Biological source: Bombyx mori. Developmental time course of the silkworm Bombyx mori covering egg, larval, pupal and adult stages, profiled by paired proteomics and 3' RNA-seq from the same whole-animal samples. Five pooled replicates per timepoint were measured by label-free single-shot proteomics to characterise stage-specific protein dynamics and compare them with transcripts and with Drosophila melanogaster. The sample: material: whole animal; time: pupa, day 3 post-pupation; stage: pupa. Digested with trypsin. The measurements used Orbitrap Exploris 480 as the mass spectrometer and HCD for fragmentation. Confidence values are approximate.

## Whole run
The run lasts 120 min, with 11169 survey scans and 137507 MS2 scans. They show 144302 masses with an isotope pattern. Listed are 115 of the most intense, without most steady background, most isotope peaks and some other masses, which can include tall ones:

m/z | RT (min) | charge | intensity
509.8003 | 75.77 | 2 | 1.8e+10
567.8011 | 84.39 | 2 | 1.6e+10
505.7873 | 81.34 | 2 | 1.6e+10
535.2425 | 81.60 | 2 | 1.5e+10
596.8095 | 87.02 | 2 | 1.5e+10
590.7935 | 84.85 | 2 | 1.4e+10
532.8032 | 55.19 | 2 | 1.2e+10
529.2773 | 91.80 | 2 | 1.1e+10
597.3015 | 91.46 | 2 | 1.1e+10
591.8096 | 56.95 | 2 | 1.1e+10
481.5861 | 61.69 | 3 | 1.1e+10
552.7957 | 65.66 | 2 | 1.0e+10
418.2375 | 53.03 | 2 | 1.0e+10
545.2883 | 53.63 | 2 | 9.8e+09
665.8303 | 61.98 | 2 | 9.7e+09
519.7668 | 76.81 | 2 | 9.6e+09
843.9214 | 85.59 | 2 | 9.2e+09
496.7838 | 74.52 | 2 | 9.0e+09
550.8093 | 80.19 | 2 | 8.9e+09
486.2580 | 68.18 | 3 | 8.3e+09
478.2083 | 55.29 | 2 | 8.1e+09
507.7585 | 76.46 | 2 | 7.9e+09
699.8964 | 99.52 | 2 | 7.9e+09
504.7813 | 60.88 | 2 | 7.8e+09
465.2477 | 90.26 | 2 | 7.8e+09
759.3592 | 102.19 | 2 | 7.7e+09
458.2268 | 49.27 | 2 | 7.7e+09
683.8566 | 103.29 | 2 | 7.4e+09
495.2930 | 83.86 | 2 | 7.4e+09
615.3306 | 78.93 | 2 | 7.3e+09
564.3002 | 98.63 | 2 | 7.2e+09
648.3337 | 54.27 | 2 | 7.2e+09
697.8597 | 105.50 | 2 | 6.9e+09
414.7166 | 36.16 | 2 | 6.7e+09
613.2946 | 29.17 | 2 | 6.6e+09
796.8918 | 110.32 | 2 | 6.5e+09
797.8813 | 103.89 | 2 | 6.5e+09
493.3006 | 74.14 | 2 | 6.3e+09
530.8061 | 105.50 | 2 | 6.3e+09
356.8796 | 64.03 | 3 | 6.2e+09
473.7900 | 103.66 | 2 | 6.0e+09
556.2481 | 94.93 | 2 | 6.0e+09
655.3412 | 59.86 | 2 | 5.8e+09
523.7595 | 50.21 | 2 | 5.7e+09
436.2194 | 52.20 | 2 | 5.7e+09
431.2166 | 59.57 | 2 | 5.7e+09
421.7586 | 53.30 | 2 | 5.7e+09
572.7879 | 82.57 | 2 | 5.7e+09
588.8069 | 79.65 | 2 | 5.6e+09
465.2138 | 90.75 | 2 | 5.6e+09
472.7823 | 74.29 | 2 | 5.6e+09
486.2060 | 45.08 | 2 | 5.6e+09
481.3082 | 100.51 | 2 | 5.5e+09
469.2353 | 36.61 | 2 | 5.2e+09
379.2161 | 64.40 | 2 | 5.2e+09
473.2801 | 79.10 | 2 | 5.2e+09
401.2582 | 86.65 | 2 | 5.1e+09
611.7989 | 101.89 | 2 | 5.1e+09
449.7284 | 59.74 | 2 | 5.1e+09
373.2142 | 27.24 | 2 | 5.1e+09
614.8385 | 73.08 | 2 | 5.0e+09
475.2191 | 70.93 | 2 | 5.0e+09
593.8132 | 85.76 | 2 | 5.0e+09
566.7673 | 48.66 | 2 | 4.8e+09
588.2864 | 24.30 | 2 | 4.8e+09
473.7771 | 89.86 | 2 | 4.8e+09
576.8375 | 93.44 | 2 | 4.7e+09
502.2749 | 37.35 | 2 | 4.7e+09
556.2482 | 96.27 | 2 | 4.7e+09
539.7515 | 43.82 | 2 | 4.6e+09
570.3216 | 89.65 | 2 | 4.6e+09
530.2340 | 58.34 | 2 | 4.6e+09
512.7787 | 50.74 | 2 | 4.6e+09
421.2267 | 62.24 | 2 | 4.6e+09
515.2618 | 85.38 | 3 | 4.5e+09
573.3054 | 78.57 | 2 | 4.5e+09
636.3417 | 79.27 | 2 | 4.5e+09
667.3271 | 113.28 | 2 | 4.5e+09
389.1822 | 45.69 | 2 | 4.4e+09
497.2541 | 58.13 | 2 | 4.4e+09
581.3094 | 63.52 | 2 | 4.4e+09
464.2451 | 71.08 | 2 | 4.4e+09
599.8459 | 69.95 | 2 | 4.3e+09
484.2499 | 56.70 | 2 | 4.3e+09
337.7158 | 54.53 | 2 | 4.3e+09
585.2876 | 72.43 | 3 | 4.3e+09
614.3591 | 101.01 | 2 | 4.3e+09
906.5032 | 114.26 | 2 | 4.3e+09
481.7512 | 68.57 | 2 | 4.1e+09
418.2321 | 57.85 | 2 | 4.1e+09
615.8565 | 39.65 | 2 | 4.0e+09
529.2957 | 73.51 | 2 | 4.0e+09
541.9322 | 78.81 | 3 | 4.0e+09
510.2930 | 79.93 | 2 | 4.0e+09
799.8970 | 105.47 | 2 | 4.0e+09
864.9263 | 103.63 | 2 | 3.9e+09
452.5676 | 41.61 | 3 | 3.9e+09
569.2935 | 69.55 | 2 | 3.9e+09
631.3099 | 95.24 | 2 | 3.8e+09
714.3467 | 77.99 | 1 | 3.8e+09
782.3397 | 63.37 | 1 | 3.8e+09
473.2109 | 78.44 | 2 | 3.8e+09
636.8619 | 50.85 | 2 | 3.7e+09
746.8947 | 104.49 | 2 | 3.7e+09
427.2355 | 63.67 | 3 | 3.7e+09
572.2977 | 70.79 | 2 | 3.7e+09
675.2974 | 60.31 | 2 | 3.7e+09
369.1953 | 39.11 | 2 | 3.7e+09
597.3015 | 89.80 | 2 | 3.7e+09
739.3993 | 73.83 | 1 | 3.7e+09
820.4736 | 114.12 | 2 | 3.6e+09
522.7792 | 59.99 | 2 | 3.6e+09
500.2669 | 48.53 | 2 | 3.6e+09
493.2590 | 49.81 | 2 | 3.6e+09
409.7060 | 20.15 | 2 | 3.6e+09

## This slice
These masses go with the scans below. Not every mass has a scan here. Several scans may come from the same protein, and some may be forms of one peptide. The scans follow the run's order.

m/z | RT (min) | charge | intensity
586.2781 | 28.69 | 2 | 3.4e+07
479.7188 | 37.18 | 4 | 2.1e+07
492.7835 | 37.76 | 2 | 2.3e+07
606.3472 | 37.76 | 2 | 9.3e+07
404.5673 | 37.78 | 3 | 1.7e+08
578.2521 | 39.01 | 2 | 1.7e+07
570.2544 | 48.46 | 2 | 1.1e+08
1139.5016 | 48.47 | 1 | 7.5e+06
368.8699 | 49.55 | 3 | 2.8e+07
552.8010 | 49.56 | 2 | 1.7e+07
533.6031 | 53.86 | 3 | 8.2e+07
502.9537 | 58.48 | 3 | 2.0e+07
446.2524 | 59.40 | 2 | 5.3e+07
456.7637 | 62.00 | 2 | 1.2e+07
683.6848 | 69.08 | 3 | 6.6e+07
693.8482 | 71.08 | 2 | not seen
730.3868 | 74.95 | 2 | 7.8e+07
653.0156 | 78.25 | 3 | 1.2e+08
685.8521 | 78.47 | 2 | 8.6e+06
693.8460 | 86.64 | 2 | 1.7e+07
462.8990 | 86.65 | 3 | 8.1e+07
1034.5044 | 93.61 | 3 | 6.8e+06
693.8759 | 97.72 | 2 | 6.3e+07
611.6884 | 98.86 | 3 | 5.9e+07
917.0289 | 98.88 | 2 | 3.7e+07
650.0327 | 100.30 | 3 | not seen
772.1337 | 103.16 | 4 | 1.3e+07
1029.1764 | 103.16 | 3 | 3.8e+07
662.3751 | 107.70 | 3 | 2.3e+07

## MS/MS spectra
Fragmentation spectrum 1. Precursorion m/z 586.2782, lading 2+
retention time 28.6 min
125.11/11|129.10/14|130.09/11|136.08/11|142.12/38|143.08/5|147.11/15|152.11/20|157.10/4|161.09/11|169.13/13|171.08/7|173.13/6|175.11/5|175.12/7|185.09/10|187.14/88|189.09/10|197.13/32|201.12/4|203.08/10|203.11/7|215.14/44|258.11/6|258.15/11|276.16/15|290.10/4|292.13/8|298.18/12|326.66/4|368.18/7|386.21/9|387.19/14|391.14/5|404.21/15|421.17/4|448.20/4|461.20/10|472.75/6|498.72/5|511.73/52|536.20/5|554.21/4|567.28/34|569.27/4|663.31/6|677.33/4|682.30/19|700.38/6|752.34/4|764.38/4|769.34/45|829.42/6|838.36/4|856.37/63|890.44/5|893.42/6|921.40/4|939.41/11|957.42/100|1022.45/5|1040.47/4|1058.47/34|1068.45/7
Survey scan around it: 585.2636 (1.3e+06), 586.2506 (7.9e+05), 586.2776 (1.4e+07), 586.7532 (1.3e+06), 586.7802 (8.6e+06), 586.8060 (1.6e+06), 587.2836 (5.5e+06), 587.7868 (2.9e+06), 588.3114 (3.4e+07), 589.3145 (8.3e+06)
Peak annotations: 147.11 (y1) | 276.16 (y2) | 404.21 (y3) | 567.28 (y4) | 682.30 (y5) | 769.34 (y6) | 856.37 (y7) | 957.42 (y8) | 1058.47 (y9) | 215.14 (b2) | 129.10 (y1-H2O) | 130.09 (y1-NH3) | 258.15 (y2-H2O) | 386.21 (y3-H2O) | 387.19 (y3-NH3) | 838.36 (y7-H2O) | 939.41 (y8-H2O) | 197.13 (b2-H2O) | 298.18 (b3-H2O) | 187.14 (a2) | 161.09 (int(TS-CO)) | 171.08 (int(TS-H2O)) | 189.09 (int(TS)) | 258.11 (int(QE)) | 290.10 (int(SSD)) | 292.13 (int(YQ)) | 391.14 (int(TSSD)) | 421.17 (int(YQE)) | 536.20 (int(DYQE)) | 136.08 (imm. Y)
Putative peptide: LTTSSDYQEK (prob. 0.99)

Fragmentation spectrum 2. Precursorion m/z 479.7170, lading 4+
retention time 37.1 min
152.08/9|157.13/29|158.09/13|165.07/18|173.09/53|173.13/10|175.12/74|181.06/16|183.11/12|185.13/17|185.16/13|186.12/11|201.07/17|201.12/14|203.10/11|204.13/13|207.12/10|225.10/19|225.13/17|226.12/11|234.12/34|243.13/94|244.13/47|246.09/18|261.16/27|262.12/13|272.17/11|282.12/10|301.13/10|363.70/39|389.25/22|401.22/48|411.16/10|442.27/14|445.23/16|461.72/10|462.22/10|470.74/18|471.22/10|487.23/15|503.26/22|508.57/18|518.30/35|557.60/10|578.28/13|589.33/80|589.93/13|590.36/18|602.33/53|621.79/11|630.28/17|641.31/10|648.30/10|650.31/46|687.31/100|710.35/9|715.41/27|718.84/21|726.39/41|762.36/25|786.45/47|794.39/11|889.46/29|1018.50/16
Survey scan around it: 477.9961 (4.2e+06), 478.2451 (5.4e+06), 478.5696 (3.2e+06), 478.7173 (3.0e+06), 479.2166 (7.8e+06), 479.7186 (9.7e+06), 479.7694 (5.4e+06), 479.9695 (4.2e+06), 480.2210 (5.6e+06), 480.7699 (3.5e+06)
Peak annotations: 175.12 (y1) | 389.25 (y3) | 518.30 (y4) | 589.33 (y5) | 726.39 (y6) | 363.70 (y6++) | 889.46 (y7) | 445.23 (y7++) | 1018.50 (y8) | 578.28 (y9++) | 621.79 (y10++) | 650.31 (y11++) | 718.84 (y12++) | 762.36 (y13++) | 508.57 (y13+++) | 557.60 (y14+++) | 246.09 (b2) | 158.09 (y1-NH3) | 186.12 (y3-H2O++) | 641.31 (y11-H2O++) | 282.12 (int(SHG)) | 411.16 (int(GSHE))
Putative peptide: MNFSHGSHEYHAETIR (prob. 0.99)
Looks chimeric with: TAAIVQEAR, 2+, precursor 479.77. Ions: 173.09 (b2) | 244.13 (b3) | 503.26 (y4) | 602.33 (y5) | 715.41 (y6) | 786.45 (y7)

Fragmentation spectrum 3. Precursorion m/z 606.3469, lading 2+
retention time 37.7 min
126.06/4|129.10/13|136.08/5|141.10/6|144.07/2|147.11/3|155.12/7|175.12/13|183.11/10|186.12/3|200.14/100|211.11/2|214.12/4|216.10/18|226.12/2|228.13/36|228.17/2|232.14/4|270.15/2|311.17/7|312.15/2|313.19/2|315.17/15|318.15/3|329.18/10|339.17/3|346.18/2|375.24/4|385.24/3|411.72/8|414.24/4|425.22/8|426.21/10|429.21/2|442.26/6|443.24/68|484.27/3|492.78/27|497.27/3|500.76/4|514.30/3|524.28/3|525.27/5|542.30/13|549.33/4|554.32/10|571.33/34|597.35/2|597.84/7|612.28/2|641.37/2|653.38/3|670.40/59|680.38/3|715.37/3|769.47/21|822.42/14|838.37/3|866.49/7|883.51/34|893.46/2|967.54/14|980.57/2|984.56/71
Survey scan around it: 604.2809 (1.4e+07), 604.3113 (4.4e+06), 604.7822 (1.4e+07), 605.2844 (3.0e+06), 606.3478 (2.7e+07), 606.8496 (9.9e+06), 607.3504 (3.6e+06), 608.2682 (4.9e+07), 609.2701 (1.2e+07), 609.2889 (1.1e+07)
Peak annotations: 175.12 (y1) | 346.18 (y3) | 443.24 (y4) | 571.33 (y5) | 670.40 (y6) | 385.24 (y7++) | 883.51 (y8) | 442.26 (y8++) | 984.56 (y9) | 492.78 (y9++) | 549.33 (y10++) | 228.13 (b2) | 329.18 (b3) | 542.30 (b5) | 641.37 (b6) | 426.21 (y4-NH3) | 653.38 (y6-NH3) | 866.49 (y8-NH3) | 967.54 (y9-NH3) | 484.27 (y9-NH3++) | 211.11 (b2-NH3) | 311.17 (b3-H2O) | 312.15 (b3-NH3) | 425.22 (b4-H2O) | 524.28 (b5-H2O) | 525.27 (b5-NH3) | 200.14 (a2) | 514.30 (a5) | 597.35 (precursor-H2O++) | 597.84 (precursor-NH3++) | 186.12 (int(NV-CO)) | 214.12 (int(NV)) | 216.10 (int(TN)) | 228.17 (int(VK)) | 313.19 (int(NVV)) | 315.17 (int(TNV)) | 414.24 (int(TNVV))
Putative peptide: NITNVVKPGNR (prob. 0.99)

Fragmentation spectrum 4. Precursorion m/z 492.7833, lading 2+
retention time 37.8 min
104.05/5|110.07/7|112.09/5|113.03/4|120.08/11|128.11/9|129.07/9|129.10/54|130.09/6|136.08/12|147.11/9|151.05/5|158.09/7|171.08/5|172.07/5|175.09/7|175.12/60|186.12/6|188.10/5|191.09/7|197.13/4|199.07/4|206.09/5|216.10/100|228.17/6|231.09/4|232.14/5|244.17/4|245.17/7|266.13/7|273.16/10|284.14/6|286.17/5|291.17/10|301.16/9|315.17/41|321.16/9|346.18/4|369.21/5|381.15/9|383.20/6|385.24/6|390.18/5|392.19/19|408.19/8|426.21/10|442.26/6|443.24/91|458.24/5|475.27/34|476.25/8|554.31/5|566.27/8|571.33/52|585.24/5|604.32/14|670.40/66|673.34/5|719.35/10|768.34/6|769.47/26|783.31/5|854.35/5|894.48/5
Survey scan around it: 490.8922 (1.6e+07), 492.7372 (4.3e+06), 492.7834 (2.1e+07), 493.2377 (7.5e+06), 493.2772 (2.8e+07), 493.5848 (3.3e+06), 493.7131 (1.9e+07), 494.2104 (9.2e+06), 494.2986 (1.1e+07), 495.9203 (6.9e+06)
Compared with scan 3, the neutral mass is about 227.13 Da lighter. The two peak together, so the shorter may have broken off the longer in the ion source. The peaks in common include scan 3's y1, y3, y4, y5, y6, y7++ and y8++. Moved by the same mass: scan 3's b5 to 315.17 (b3 here).
Peak annotations: 175.12 (y1) | 346.18 (y3) | 443.24 (y4) | 571.33 (y5) | 286.17 (y5++) | 670.40 (y6) | 769.47 (y7) | 385.24 (y7++) | 442.26 (y8++) | 216.10 (b2) | 315.17 (b3) | 158.09 (y1-NH3) | 426.21 (y4-NH3) | 554.31 (y5-NH3) | 199.07 (b2-NH3) | 188.10 (a2) | 172.07 (int(GN)) | 228.17 (int(VK)) | 112.09 (imm. R-NH3)
Putative peptide: TNVVKPGNR (prob. 0.99)

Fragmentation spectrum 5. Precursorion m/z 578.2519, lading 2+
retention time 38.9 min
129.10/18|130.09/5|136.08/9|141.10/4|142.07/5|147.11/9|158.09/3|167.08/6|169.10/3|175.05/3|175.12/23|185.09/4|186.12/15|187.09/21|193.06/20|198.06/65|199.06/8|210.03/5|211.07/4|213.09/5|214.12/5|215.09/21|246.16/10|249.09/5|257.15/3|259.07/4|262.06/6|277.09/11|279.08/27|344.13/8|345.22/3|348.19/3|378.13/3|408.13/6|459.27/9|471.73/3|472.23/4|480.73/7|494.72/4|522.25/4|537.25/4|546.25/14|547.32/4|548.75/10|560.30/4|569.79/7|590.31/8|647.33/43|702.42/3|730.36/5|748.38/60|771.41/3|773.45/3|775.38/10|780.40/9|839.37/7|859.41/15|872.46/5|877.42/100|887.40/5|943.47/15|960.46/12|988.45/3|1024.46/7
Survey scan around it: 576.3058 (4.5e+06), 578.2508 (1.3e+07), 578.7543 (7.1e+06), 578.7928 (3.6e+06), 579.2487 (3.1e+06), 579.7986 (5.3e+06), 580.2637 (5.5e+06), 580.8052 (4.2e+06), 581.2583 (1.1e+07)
Peak annotations: 175.12 (y1) | 246.16 (y2) | 345.22 (y3) | 459.27 (y4) | 590.31 (y5) | 647.33 (y6) | 748.38 (y7) | 877.42 (y8) | 1024.46 (y9) | 279.08 (b2) | 408.13 (b3) | 158.09 (y1-NH3) | 859.41 (y8-H2O) | 960.46 (y9-CH4SO) | 215.09 (b2-CH4SO) | 344.13 (b3-CH4SO) | 546.25 (precursor-CH4SO++) | 186.12 (int(NV-CO)) | 214.12 (int(NV)) | 249.09 (int(M(ox)E-CO)) | 259.07 (int(M(ox)E-H2O)) | 277.09 (int(M(ox)E)) | 378.13 (int(M(ox)ET))
Putative peptide: MM(ox)ETGMNVAR (prob. 0.95)

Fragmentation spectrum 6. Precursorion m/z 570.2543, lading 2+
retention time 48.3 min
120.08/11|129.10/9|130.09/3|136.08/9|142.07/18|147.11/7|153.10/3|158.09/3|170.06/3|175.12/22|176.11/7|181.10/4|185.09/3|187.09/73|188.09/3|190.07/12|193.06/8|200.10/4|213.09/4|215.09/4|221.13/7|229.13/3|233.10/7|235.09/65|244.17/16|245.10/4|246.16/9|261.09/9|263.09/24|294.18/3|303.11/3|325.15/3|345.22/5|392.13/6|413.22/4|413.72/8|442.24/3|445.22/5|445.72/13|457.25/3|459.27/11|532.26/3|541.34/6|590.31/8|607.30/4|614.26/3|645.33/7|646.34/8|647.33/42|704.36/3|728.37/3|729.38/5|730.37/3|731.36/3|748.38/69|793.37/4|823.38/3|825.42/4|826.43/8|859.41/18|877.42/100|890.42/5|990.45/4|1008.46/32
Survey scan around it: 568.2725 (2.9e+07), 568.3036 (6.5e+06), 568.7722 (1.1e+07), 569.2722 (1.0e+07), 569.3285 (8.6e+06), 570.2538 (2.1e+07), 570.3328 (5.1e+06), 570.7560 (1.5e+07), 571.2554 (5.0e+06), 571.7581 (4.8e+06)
Against scan 5, this peptide measures about 16.00 Da lighter. The peaks in common include scan 5's y1, y2, y3, y4, y5, y6, y7 and y8. Shifted by that mass: scan 5's b2 to 263.09, b3 to 392.13, y9 to 1008.46.
Peak annotations: 175.12 (y1) | 246.16 (y2) | 345.22 (y3) | 459.27 (y4) | 590.31 (y5) | 647.33 (y6) | 748.38 (y7) | 877.42 (y8) | 1008.46 (y9) | 263.09 (b2) | 392.13 (b3) | 158.09 (y1-NH3) | 229.13 (y2-NH3) | 442.24 (y4-NH3) | 730.37 (y7-H2O) | 731.36 (y7-NH3) | 859.41 (y8-H2O) | 990.45 (y9-H2O) | 235.09 (a2) | 233.10 (int(ME-CO)) | 261.09 (int(ME)) | 303.11 (int(GMN))
Putative peptide: MMETGMNVAR (prob. 0.99)

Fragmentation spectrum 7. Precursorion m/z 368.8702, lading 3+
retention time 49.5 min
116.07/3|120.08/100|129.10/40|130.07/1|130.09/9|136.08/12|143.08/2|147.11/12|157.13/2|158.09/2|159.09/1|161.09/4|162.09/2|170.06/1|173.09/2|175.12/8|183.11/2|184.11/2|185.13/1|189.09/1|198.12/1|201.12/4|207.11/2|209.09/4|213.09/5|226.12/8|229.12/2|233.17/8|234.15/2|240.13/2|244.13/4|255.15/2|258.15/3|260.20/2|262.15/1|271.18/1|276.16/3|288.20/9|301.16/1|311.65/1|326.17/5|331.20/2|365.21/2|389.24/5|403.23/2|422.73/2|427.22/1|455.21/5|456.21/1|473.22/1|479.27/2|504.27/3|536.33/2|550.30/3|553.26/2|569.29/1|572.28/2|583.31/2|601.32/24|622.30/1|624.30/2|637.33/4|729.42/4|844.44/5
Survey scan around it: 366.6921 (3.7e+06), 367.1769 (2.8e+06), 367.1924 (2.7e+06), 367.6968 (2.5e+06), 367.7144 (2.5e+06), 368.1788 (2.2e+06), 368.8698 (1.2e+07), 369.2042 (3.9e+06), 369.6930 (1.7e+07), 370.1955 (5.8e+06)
Peak annotations: 147.11 (y1) | 276.16 (y2) | 389.24 (y3) | 504.27 (y4) | 601.32 (y5) | 301.16 (y5++) | 729.42 (y6) | 365.21 (y6++) | 844.44 (y7) | 422.73 (y7++) | 479.27 (y8++) | 129.10 (y1-H2O) | 130.09 (y1-NH3) | 258.15 (y2-H2O) | 583.31 (y5-H2O) | 244.13 (b4-NH3++) | 233.17 (a2) | 201.12 (int(LD-CO)) | 213.09 (int(PD)) | 229.12 (int(LD)) | 326.17 (int(PDL)) | 455.21 (int(PDLE)) | 456.21 (int(DKPD)) | 120.08 (imm. F)
Putative peptide: FLDKPDLEK (prob. 0.99)

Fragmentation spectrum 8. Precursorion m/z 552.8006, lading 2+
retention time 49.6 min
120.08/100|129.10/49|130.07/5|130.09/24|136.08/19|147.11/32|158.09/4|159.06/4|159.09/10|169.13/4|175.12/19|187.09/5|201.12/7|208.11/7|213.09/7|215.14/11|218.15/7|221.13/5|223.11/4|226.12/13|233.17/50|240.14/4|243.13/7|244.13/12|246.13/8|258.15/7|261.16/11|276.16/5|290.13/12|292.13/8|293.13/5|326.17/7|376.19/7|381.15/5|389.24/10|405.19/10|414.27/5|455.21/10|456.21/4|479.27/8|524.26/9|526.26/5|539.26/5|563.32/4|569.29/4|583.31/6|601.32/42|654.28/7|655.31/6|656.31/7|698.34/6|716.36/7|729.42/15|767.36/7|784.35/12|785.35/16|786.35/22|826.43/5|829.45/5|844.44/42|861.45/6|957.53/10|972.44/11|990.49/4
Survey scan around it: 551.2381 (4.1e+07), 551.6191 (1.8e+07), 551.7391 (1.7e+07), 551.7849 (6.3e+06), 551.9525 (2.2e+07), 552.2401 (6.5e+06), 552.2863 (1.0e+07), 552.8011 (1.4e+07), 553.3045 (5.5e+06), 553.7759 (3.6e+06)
The same neutral mass as scan 7, in a different charge state and at about the same time. The peaks in common include that scan's y1, y2, y3, y5, y6, y7 and y8++.
Peak annotations: 147.11 (y1) | 276.16 (y2) | 389.24 (y3) | 601.32 (y5) | 729.42 (y6) | 844.44 (y7) | 957.53 (y8) | 479.27 (y8++) | 261.16 (b2) | 376.19 (b3) | 716.36 (b6) | 829.45 (b7) | 129.10 (y1-H2O) | 130.09 (y1-NH3) | 258.15 (y2-H2O) | 826.43 (y7-H2O) | 244.13 (b4-NH3++) | 233.17 (a2) | 213.09 (int(PD)) | 215.14 (int(LE-CO)) | 243.13 (int(LE)) | 326.17 (int(PDL)) | 455.21 (int(PDLE)) | 456.21 (int(DKPD)) | 120.08 (imm. F)
Putative peptide: FLDKPDLEK (prob. 0.99)

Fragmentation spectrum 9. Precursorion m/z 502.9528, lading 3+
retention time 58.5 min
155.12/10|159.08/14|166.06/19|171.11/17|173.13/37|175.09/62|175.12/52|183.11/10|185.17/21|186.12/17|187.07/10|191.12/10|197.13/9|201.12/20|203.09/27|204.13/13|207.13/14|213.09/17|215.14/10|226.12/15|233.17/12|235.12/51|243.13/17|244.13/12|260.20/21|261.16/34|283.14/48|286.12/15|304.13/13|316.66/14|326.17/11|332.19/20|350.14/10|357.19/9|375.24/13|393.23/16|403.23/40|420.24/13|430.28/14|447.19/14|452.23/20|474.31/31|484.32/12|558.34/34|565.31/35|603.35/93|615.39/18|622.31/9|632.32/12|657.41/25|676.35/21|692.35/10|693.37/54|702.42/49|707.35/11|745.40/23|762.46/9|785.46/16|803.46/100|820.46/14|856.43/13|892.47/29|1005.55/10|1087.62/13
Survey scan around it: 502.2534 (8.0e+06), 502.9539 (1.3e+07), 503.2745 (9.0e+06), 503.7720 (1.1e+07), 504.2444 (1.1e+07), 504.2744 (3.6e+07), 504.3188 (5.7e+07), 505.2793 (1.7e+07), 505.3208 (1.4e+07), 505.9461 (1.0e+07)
Peak annotations: 261.16 (y2) | 332.19 (y3) | 403.23 (y4) | 615.39 (y6) | 762.46 (y7) | 1087.62 (y10) | 186.12 (b2) | 420.24 (b4) | 632.32 (b6) | 316.66 (b6++) | 745.40 (b7) | 892.47 (b8) | 1005.55 (b9) | 244.13 (y2-NH3)
Putative peptide: GKPHPDIFIVAANK (prob. 0.99)

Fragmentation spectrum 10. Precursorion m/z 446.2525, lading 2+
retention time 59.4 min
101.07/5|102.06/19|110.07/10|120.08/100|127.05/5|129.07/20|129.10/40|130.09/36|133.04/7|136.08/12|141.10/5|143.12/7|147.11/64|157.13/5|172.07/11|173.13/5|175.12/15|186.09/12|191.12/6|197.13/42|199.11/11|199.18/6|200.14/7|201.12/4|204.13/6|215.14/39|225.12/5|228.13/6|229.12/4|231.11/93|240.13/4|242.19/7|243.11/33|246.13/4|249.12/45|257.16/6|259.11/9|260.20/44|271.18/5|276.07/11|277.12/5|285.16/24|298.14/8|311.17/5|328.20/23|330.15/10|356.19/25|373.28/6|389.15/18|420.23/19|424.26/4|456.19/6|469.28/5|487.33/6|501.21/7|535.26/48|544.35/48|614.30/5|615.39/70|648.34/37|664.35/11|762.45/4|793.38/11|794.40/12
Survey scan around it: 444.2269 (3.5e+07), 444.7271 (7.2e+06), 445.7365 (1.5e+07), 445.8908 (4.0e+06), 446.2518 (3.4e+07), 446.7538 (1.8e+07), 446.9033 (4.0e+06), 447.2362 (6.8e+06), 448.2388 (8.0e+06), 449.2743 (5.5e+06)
Peak annotations: 147.11 (y1) | 260.20 (y2) | 373.28 (y3) | 487.33 (y4) | 544.35 (y5) | 615.39 (y6) | 762.45 (y7) | 277.12 (b2) | 129.10 (y1-H2O) | 130.09 (y1-NH3) | 242.19 (y2-H2O) | 259.11 (b2-H2O) | 330.15 (b3-H2O) | 501.21 (b5-H2O) | 614.30 (b6-H2O) | 102.06 (a1) | 249.12 (a2) | 101.07 (int(AG-CO)) | 129.07 (int(AG)) | 172.07 (int(GN)) | 200.14 (int(NI-CO)) | 228.13 (int(NI)) | 243.11 (int(AGN)) | 285.16 (int(GNI)) | 356.19 (int(AGNI)) | 120.08 (imm. F)
Putative peptide: EFAGNIIK (prob. 0.99)

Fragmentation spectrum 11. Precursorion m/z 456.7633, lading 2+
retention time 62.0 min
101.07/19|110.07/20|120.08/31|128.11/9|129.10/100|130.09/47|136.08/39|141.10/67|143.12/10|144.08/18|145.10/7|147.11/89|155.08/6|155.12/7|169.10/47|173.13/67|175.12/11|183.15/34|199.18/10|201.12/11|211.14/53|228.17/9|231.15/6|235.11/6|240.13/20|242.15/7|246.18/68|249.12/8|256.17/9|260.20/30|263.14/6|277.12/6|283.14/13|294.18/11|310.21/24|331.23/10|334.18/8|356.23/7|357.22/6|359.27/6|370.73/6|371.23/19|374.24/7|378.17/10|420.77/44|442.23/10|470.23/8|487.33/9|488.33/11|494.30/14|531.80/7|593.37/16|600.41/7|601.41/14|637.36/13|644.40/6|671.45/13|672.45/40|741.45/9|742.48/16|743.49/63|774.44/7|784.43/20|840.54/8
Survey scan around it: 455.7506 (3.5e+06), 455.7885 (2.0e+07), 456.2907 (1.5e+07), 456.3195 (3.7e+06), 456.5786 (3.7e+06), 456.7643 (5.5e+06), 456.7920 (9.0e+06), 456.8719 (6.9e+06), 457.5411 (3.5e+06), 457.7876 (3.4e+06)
Peak annotations: 147.11 (y1) | 260.20 (y2) | 637.36 (y5) | 784.43 (y6) | 129.10 (y1-H2O) | 130.09 (y1-NH3) | 371.23 (y3-H2O) | 120.08 (imm. F)
Putative peptide: KFTFELK (prob. 0.99)
Looks chimeric with: APAALLQVK, 2+, precursor 455.79. Ions: 169.10 (b2) | 240.13 (b3) | 246.18 (y2) | 374.24 (y3) | 487.33 (y4) | 600.41 (y5) | 742.48 (y7)

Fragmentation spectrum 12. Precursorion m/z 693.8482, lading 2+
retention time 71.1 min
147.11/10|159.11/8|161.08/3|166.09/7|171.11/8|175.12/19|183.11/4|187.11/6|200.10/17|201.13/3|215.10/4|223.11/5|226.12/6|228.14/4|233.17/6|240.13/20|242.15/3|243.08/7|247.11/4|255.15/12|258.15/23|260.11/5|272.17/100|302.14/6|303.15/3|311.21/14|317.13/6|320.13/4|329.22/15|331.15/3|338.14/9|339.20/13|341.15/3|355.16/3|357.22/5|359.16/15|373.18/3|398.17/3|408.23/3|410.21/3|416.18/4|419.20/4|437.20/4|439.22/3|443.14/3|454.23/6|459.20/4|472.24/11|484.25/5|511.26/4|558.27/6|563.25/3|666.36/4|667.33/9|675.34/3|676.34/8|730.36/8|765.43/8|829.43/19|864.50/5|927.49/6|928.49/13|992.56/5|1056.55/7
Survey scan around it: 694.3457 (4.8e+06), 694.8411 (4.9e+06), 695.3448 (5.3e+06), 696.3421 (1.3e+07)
Peak annotations: 175.12 (y1) | 272.17 (y2) | 484.25 (y4) | 730.36 (y6) | 829.43 (y7) | 928.49 (y8) | 1056.55 (y9) | 200.10 (b3) | 331.15 (b4) | 459.20 (b5) | 558.27 (b6) | 255.15 (y2-NH3) | 765.43 (y7-CH4SO) | 864.50 (y8-CH4SO) | 992.56 (y9-CH4SO) | 303.15 (a4) | 260.11 (int(AGM)) | 317.13 (int(GMQ))
Putative peptide: AAGMQVVM(ox)VPDPR (prob. 0.99)

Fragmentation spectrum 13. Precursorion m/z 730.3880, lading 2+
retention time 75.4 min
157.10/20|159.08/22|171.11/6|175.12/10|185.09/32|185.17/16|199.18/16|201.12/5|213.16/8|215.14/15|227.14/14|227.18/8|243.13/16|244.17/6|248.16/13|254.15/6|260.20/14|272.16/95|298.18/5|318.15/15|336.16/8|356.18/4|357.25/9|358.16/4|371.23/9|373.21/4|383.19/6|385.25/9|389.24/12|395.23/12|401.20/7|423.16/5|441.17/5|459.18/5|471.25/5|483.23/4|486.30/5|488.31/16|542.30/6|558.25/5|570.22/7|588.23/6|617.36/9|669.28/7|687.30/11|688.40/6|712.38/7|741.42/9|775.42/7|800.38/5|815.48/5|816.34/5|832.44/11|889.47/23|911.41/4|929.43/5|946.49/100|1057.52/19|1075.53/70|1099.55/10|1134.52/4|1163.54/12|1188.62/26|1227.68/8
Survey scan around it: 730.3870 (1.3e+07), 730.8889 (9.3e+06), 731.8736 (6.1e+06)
Peak annotations: 260.20 (y2) | 389.24 (y3) | 488.31 (y4) | 617.36 (y5) | 775.42 (y7) | 832.44 (y8) | 889.47 (y9) | 946.49 (y10) | 1075.53 (y11) | 1188.62 (y12) | 159.08 (b2) | 272.16 (b3) | 385.25 (b4) | 371.23 (y3-H2O) | 1057.52 (y11-H2O) | 254.15 (b3-H2O) | 244.17 (a3) | 357.25 (a4) | 171.11 (int(GL)) | 199.18 (int(LL-CO)) | 215.14 (int(LE-CO)) | 227.18 (int(LL)) | 243.13 (int(LE)) | 358.16 (int(EVE))
Putative peptide: TGLLEGGGSAEVELK (prob. 0.99)

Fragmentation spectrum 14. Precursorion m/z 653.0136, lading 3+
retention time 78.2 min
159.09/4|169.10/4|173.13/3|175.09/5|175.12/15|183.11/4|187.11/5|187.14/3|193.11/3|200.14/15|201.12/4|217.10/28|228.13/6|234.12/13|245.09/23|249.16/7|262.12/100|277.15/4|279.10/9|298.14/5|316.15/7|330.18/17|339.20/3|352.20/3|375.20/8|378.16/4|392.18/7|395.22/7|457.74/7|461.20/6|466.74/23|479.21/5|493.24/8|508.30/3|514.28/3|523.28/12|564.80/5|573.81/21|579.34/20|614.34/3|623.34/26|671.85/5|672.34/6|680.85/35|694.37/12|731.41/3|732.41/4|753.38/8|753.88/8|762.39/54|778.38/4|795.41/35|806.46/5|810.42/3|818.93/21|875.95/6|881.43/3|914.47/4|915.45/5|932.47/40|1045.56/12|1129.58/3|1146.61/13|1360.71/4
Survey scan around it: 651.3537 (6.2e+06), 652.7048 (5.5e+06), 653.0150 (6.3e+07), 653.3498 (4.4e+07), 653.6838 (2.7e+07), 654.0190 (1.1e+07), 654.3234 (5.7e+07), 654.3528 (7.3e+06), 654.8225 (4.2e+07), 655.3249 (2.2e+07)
Peak annotations: no ion series assigned
Putative peptide: unassigned

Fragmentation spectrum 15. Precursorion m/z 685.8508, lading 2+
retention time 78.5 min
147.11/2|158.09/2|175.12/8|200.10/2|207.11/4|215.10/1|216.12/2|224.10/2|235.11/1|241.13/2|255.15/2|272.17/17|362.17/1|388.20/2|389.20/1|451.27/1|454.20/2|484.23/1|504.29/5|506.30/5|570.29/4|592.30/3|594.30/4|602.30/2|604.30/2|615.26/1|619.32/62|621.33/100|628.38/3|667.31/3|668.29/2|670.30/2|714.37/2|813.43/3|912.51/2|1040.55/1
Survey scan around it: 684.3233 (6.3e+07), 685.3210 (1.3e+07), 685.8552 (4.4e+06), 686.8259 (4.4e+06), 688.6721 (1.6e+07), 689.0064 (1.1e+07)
Relative to scan 12, the neutral mass is about 15.99 Da lighter. Recurring here: scan 12's b3, y1 and y2. Moved by the same mass: that scan's y6 to 714.37, y7 to 813.43, y8 to 912.51, y9 to 1040.55.
Peak annotations: 175.12 (y1) | 272.17 (y2) | 714.37 (y6) | 813.43 (y7) | 912.51 (y8) | 1040.55 (y9) | 200.10 (b3) | 158.09 (y1-NH3) | 255.15 (y2-NH3)
Putative peptide: AAGMQVVMVPDPR (prob. 0.90)

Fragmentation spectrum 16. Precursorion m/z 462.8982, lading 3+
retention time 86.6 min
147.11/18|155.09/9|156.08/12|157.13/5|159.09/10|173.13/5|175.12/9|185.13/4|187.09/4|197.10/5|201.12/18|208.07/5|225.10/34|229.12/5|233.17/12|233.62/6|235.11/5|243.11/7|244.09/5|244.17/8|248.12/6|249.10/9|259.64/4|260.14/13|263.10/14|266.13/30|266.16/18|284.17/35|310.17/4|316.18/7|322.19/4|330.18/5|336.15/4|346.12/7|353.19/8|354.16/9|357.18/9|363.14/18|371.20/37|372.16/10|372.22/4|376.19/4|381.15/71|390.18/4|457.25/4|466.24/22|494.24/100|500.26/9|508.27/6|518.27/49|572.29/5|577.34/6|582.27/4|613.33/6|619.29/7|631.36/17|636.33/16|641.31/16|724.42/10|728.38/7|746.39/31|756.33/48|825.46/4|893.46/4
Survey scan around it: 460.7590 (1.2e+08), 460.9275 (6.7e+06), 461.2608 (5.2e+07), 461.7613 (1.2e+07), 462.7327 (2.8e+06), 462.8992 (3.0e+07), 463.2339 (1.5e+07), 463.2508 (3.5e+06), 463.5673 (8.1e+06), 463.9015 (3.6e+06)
Peak annotations: 147.11 (y1) | 284.17 (y2) | 371.20 (y3) | 518.27 (y4) | 259.64 (y4++) | 631.36 (y5) | 316.18 (y5++) | 746.39 (y6) | 893.46 (y7) | 266.13 (b2) | 381.15 (b3) | 494.24 (b4) | 641.31 (b5) | 756.33 (b6) | 266.16 (y2-H2O) | 353.19 (y3-H2O) | 500.26 (y4-H2O) | 728.38 (y6-H2O) | 248.12 (b2-H2O) | 249.10 (b2-NH3) | 363.14 (b3-H2O) | 466.24 (a4) | 197.10 (int(SH-CO)) | 201.12 (int(DL-CO)) | 225.10 (int(SH)) | 229.12 (int(DL)) | 235.11 (int(FS)) | 244.09 (int(QD)) | 263.10 (int(FD)) | 357.18 (int(QDL)) | 376.19 (int(DLF))
Putative peptide: HQDLFDLFSHK (prob. 0.99)

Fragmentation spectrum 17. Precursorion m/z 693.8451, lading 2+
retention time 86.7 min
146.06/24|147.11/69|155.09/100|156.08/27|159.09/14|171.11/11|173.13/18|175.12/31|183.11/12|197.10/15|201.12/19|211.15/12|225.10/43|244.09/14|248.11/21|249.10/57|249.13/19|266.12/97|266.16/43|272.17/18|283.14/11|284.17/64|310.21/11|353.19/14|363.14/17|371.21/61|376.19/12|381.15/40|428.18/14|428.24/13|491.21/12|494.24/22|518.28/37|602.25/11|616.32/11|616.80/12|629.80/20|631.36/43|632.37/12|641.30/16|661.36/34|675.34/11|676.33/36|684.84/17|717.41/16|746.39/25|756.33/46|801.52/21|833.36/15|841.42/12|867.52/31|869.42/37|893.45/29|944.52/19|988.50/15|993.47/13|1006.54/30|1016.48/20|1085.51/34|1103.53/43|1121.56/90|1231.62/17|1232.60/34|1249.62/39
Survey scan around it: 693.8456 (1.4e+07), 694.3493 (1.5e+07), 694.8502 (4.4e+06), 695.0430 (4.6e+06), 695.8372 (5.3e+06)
The same neutral mass as scan 16, in a different charge state and at about the same time. Recurring here: that scan's b6, y1, y2, y3, y4, y5, y6 and y7.
Peak annotations: 147.11 (y1) | 284.17 (y2) | 371.21 (y3) | 518.28 (y4) | 631.36 (y5) | 746.39 (y6) | 893.45 (y7) | 1006.54 (y8) | 1121.56 (y9) | 1249.62 (y10) | 266.12 (b2) | 381.15 (b3) | 494.24 (b4) | 756.33 (b6) | 869.42 (b7) | 1016.48 (b8) | 1103.53 (b9) | 266.16 (y2-H2O) | 353.19 (y3-H2O) | 1231.62 (y10-H2O) | 1232.60 (y10-NH3) | 616.32 (y10-H2O++) | 616.80 (y10-NH3++) | 248.11 (b2-H2O) | 249.10 (b2-NH3) | 363.14 (b3-H2O) | 1085.51 (b9-H2O) | 841.42 (a7) | 684.84 (precursor-H2O++) | 197.10 (int(SH-CO)) | 225.10 (int(SH)) | 244.09 (int(QD)) | 376.19 (int(DLF)) | 491.21 (int(DLFD))
Putative peptide: HQDLFDLFSHK (prob. 0.99)

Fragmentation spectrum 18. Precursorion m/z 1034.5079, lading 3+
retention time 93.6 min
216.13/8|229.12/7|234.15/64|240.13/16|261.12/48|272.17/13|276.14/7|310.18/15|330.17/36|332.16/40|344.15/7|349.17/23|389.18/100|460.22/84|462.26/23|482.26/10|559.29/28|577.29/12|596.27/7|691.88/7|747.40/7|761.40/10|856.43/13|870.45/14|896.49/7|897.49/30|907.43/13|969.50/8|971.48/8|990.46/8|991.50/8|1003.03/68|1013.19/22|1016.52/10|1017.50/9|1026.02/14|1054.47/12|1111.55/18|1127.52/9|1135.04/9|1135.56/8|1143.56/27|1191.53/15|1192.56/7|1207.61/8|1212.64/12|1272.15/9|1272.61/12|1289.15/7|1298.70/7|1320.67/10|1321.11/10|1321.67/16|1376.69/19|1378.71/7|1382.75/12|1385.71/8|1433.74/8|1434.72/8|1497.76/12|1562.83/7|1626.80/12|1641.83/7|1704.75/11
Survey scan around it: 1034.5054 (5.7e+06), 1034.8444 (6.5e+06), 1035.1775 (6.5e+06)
Peak annotations: 234.15 (y2) | 349.17 (y3) | 462.26 (y4) | 577.29 (y5) | 747.40 (y7) | 907.43 (y8) | 1054.47 (y9) | 1191.53 (y10) | 596.27 (y10++) | 1704.75 (y15) | 1143.56 (y21++) | 1207.61 (y22++) | 1321.67 (y24++) | 1385.71 (y26++) | 261.12 (b2) | 332.16 (b3) | 389.18 (b4) | 460.22 (b5) | 559.29 (b6) | 1298.70 (b13) | 216.13 (y2-H2O) | 990.46 (y9-CH4SO) | 1127.52 (y10-CH4SO) | 1111.55 (y21-CH4SO++) | 1135.04 (y21-NH3++) | 1376.69 (y26-H2O++) | 229.12 (int(VE)) | 276.14 (int(FAG)) | 344.15 (int(DID))
Putative peptide: (ac)-AFAGAVEKPTVANVGSQLQHM(ox)C(cam)GLDIDSK (prob. 0.99)

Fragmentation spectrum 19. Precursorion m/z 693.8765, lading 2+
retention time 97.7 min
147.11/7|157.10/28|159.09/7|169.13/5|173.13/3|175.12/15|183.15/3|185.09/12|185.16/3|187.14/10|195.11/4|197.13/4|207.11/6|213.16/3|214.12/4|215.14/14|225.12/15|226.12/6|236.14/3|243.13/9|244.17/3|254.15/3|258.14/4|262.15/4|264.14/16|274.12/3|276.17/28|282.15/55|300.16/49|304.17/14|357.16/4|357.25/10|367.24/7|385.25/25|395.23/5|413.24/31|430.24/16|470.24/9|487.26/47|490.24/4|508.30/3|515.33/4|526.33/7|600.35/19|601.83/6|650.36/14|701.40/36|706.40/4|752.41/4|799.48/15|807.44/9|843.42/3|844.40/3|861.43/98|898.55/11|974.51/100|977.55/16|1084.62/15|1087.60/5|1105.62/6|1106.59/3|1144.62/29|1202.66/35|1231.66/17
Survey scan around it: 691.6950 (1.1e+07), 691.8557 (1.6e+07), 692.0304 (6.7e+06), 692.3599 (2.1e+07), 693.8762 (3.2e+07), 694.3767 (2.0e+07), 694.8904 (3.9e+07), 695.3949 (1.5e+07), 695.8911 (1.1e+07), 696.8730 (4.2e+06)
Peak annotations: 175.12 (y1) | 262.15 (y2) | 430.24 (y4) | 487.26 (y5) | 600.35 (y6) | 701.40 (y7) | 861.43 (y8) | 974.51 (y9) | 1087.60 (y10) | 1144.62 (y11) | 1231.66 (y12) | 243.13 (b2) | 300.16 (b3) | 413.24 (b4) | 526.33 (b5) | 470.24 (y5-NH3) | 843.42 (y8-H2O) | 844.40 (y8-NH3) | 225.12 (b2-H2O) | 282.15 (b3-H2O) | 395.23 (b4-H2O) | 215.14 (a2) | 385.25 (a4) | 226.12 (int(GPA)) | 258.14 (int(SGI)) | 274.12 (int(IC(cam)))
Putative peptide: (ac)-LSGIIC(cam)TIGPASR (prob. 0.90)

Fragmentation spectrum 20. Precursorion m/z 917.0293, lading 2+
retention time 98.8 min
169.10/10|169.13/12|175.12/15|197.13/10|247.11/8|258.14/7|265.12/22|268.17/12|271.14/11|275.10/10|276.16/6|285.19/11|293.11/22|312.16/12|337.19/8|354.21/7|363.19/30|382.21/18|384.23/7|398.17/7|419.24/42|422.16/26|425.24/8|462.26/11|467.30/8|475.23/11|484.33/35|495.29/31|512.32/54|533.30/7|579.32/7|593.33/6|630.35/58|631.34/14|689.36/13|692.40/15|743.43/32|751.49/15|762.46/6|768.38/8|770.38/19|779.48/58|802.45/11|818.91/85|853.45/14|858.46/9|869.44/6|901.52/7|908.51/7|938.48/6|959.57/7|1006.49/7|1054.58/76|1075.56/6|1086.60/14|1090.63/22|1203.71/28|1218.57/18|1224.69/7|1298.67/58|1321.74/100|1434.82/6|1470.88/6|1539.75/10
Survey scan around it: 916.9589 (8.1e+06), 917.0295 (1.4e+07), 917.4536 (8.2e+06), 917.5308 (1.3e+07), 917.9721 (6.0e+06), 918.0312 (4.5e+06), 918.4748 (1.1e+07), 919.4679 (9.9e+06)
Peak annotations: 276.16 (y2) | 363.19 (y3) | 462.26 (y4) | 630.35 (y6) | 743.43 (y7) | 858.46 (y8) | 1054.58 (y10) | 1224.69 (y12) | 1321.74 (y13) | 1434.82 (y14) | 285.19 (b3) | 512.32 (b5) | 779.48 (b8) | 1090.63 (b11) | 1203.71 (b12) | 1470.88 (b15) | 258.14 (y2-H2O) | 169.10 (b2-NH3) | 268.17 (b3-NH3) | 382.21 (b4-NH3) | 495.29 (b5-NH3) | 762.46 (b8-NH3) | 484.33 (a5) | 751.49 (a8) | 908.51 (precursor-NH3++) | 169.13 (int(PV-CO)) | 197.13 (int(PV)) | 271.14 (int(GVN)) | 312.16 (int(PVD)) | 384.23 (int(GVNL)) | 425.24 (int(IPVD)) | 579.32 (int(PGIPVD)) | 593.33 (int(PVDLPA))
Putative peptide: KGVNLPGIPVDLPAVSEK (prob. 0.99)

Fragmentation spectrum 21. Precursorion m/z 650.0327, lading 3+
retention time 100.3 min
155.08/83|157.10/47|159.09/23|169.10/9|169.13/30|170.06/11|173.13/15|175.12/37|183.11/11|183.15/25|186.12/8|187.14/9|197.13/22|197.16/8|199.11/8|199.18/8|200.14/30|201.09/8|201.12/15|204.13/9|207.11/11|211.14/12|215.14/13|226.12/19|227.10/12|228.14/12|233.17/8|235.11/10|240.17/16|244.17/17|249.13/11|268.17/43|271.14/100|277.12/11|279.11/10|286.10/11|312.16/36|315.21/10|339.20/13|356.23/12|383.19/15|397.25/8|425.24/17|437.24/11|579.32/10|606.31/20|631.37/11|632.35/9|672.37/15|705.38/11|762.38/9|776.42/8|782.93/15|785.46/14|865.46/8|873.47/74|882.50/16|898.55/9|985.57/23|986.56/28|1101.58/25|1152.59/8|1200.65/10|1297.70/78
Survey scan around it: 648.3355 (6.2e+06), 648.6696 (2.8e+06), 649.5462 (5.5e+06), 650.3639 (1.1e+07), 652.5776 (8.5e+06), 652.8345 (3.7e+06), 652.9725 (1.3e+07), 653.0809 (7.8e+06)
Peak annotations: 606.31 (y5) | 705.38 (y6) | 776.42 (y7) | 873.47 (y8) | 437.24 (y8++) | 986.56 (y9) | 1101.58 (y10) | 1200.65 (y11) | 1297.70 (y12) | 782.93 (y15++) | 157.10 (b2) | 271.14 (b3) | 268.17 (int(LPG)) | 312.16 (int(PVD)) | 425.24 (int(IPVD)) | 579.32 (int(PGIPVD))
Putative peptide: GVNLPGIPVDLPAVSEKDK (prob. 0.99)

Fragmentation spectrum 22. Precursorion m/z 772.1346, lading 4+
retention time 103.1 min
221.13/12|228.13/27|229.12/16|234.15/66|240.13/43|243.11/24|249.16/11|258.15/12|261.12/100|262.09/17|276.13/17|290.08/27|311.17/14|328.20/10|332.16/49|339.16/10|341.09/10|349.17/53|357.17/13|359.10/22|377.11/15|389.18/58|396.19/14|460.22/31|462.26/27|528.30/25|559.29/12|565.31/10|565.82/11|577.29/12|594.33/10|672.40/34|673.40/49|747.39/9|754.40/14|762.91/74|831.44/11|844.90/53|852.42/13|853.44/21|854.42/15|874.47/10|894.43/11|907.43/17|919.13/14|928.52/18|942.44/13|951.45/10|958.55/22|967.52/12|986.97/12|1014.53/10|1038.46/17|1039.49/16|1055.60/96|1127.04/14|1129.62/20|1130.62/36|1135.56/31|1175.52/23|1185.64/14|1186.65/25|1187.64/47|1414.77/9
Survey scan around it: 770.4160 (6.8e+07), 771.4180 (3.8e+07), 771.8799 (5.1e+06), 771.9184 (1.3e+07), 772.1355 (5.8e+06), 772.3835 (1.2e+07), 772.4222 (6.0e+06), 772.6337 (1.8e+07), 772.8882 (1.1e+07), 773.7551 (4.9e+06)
Against scan 18, the neutral mass is about 15.99 Da lighter. The peaks in common include scan 18's b5, b6, y2, y3, y4, y5, y7 and y8. Moved by the same mass, divided by the ion's charge: scan 18's y9 to 1038.46, y10 to 1175.52, y21++ to 1135.56.
Peak annotations: 234.15 (y2) | 349.17 (y3) | 462.26 (y4) | 577.29 (y5) | 747.39 (y7) | 907.43 (y8) | 1038.46 (y9) | 1175.52 (y10) | 844.90 (y15++) | 894.43 (y16++) | 951.45 (y17++) | 986.97 (y18++) | 1135.56 (y21++) | 261.12 (b2) | 332.16 (b3) | 389.18 (b4) | 460.22 (b5) | 559.29 (b6) | 1014.53 (b10) | 942.44 (y17-H2O++) | 1127.04 (y21-NH3++) | 228.13 (int(GAV)) | 229.12 (int(VE)) | 240.13 (int(EK-H2O)) | 258.15 (int(EK)) | 276.13 (int(FAG))
Putative peptide: (ac)-AFAGAVEKPTVANVGSQLQHMC(cam)GLDIDSK (prob. 0.99)

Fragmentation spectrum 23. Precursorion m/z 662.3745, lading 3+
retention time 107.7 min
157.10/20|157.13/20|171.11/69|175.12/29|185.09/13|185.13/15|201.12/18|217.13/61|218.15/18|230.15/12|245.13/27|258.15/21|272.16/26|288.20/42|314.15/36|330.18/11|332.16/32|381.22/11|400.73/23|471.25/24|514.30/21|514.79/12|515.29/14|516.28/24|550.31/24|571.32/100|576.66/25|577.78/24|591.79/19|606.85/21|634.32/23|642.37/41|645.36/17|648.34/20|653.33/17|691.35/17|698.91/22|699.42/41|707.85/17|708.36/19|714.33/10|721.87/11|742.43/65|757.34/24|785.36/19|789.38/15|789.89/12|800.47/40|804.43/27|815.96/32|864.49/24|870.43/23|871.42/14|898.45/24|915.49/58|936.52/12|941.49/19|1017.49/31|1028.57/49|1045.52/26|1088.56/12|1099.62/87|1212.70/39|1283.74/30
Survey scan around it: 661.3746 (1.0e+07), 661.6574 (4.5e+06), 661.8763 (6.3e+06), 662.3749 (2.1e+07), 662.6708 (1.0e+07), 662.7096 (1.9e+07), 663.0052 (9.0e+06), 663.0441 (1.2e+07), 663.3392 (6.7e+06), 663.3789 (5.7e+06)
Peak annotations: 175.12 (y1) | 288.20 (y2) | 514.30 (y4) | 571.32 (y5) | 699.42 (y6) | 800.47 (y7) | 400.73 (y7++) | 915.49 (y8) | 1028.57 (y9) | 514.79 (y9++) | 1099.62 (y10) | 550.31 (y10++) | 1212.70 (y11) | 606.85 (y11++) | 1283.74 (y12) | 642.37 (y12++) | 698.91 (y13++) | 742.43 (y14++) | 815.96 (y15++) | 864.49 (y16++) | 576.66 (y16+++) | 936.52 (y18++) | 171.11 (b2) | 258.15 (b3) | 230.15 (a3) | 157.10 (int(SP-CO)) | 157.13 (int(LA-CO)) | 185.09 (int(SP)) | 185.13 (int(LA)) | 201.12 (int(SL)) | 217.13 (int(PF-CO)) | 245.13 (int(PF)) | 272.16 (int(SLA)) | 314.15 (int(SPF-H2O)) | 332.16 (int(SPF)) | 516.28 (int(PFSLA)) | 515.29 (y9++ 13C)
Putative peptide: LGSPFSLAIALDTKGPEIR (prob. 0.99)

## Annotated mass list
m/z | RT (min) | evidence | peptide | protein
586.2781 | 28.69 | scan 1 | LTTSSDYQEK | Pyruvate kinase (A0A8R1WK63)
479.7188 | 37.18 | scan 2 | MNFSHGSHEYHAETIR | Pyruvate kinase (A0A8R1WK63)
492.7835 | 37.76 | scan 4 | TNVVKPGNR | Pyruvate kinase (A0A8R1WK63)
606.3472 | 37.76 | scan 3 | NITNVVKPGNR | Pyruvate kinase (A0A8R1WK63)
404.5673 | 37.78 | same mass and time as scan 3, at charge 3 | NITNVVKPGNR | Pyruvate kinase (A0A8R1WK63)
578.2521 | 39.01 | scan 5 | MM(ox)ETGMNVAR | Pyruvate kinase (A0A8R1WK63)
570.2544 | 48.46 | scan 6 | MMETGMNVAR | Pyruvate kinase (A0A8R1WK63)
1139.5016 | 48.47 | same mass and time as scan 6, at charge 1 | MMETGMNVAR | Pyruvate kinase (A0A8R1WK63)
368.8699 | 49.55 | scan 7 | FLDKPDLEK | pseudouridine 5'-phosphatase (A0A8R2GBZ6)
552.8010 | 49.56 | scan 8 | FLDKPDLEK | pseudouridine 5'-phosphatase (A0A8R2GBZ6)
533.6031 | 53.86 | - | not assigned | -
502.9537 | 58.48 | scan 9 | GKPHPDIFIVAANK | pseudouridine 5'-phosphatase (A0A8R2GBZ6)
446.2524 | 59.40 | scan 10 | EFAGNIIK | pseudouridine 5'-phosphatase (A0A8R2GBZ6)
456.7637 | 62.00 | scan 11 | KFTFELK | pseudouridine 5'-phosphatase (A0A8R2GBZ6)
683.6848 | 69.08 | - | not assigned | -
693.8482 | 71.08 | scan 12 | AAGMQVVM(ox)VPDPR | pseudouridine 5'-phosphatase (A0A8R2GBZ6)
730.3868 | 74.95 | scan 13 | TGLLEGGGSAEVELK | Pyruvate kinase (A0A8R1WK63)
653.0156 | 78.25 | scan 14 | not assigned | -
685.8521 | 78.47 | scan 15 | AAGMQVVMVPDPR | pseudouridine 5'-phosphatase (A0A8R2GBZ6)
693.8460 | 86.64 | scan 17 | HQDLFDLFSHK | pseudouridine 5'-phosphatase (A0A8R2GBZ6)
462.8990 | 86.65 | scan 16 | HQDLFDLFSHK | pseudouridine 5'-phosphatase (A0A8R2GBZ6)
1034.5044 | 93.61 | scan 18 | (ac)-AFAGAVEKPTVANVGSQLQHM(ox)C(cam)GLDIDSK | Pyruvate kinase (A0A8R1WK63)
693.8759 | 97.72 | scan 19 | (ac)-LSGIIC(cam)TIGPASR | Pyruvate kinase (A0A8R1WK63)
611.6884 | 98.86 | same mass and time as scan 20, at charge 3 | KGVNLPGIPVDLPAVSEK | Pyruvate kinase (A0A8R1WK63)
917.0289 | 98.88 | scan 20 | KGVNLPGIPVDLPAVSEK | Pyruvate kinase (A0A8R1WK63)
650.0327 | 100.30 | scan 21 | GVNLPGIPVDLPAVSEKDK | Pyruvate kinase (A0A8R1WK63)
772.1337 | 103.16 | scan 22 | (ac)-AFAGAVEKPTVANVGSQLQHMC(cam)GLDIDSK | Pyruvate kinase (A0A8R1WK63)
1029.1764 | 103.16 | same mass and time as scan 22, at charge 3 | (ac)-AFAGAVEKPTVANVGSQLQHMC(cam)GLDIDSK | Pyruvate kinase (A0A8R1WK63)
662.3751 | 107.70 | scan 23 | LGSPFSLAIALDTKGPEIR | Pyruvate kinase (A0A8R1WK63)

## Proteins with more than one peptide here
- Scans 1, 2, 3, 4, 5, 6, 13, 18, 19, 20, 21, 22 and 23: 11 peptides of Pyruvate kinase (A0A8R1WK63). These scans cover residues 2-30, 36-48, 56-81, 94-127, 134-143, 155-165 and 199-218 of its 523 residues.
- Scans 7, 8, 9, 10, 11, 12, 15, 16 and 17: 6 peptides of pseudouridine 5'-phosphatase (A0A8R2GBZ6). These scans cover residues 112-118, 128-135, 199-209, 221-243 and 259-271 of its 302 residues.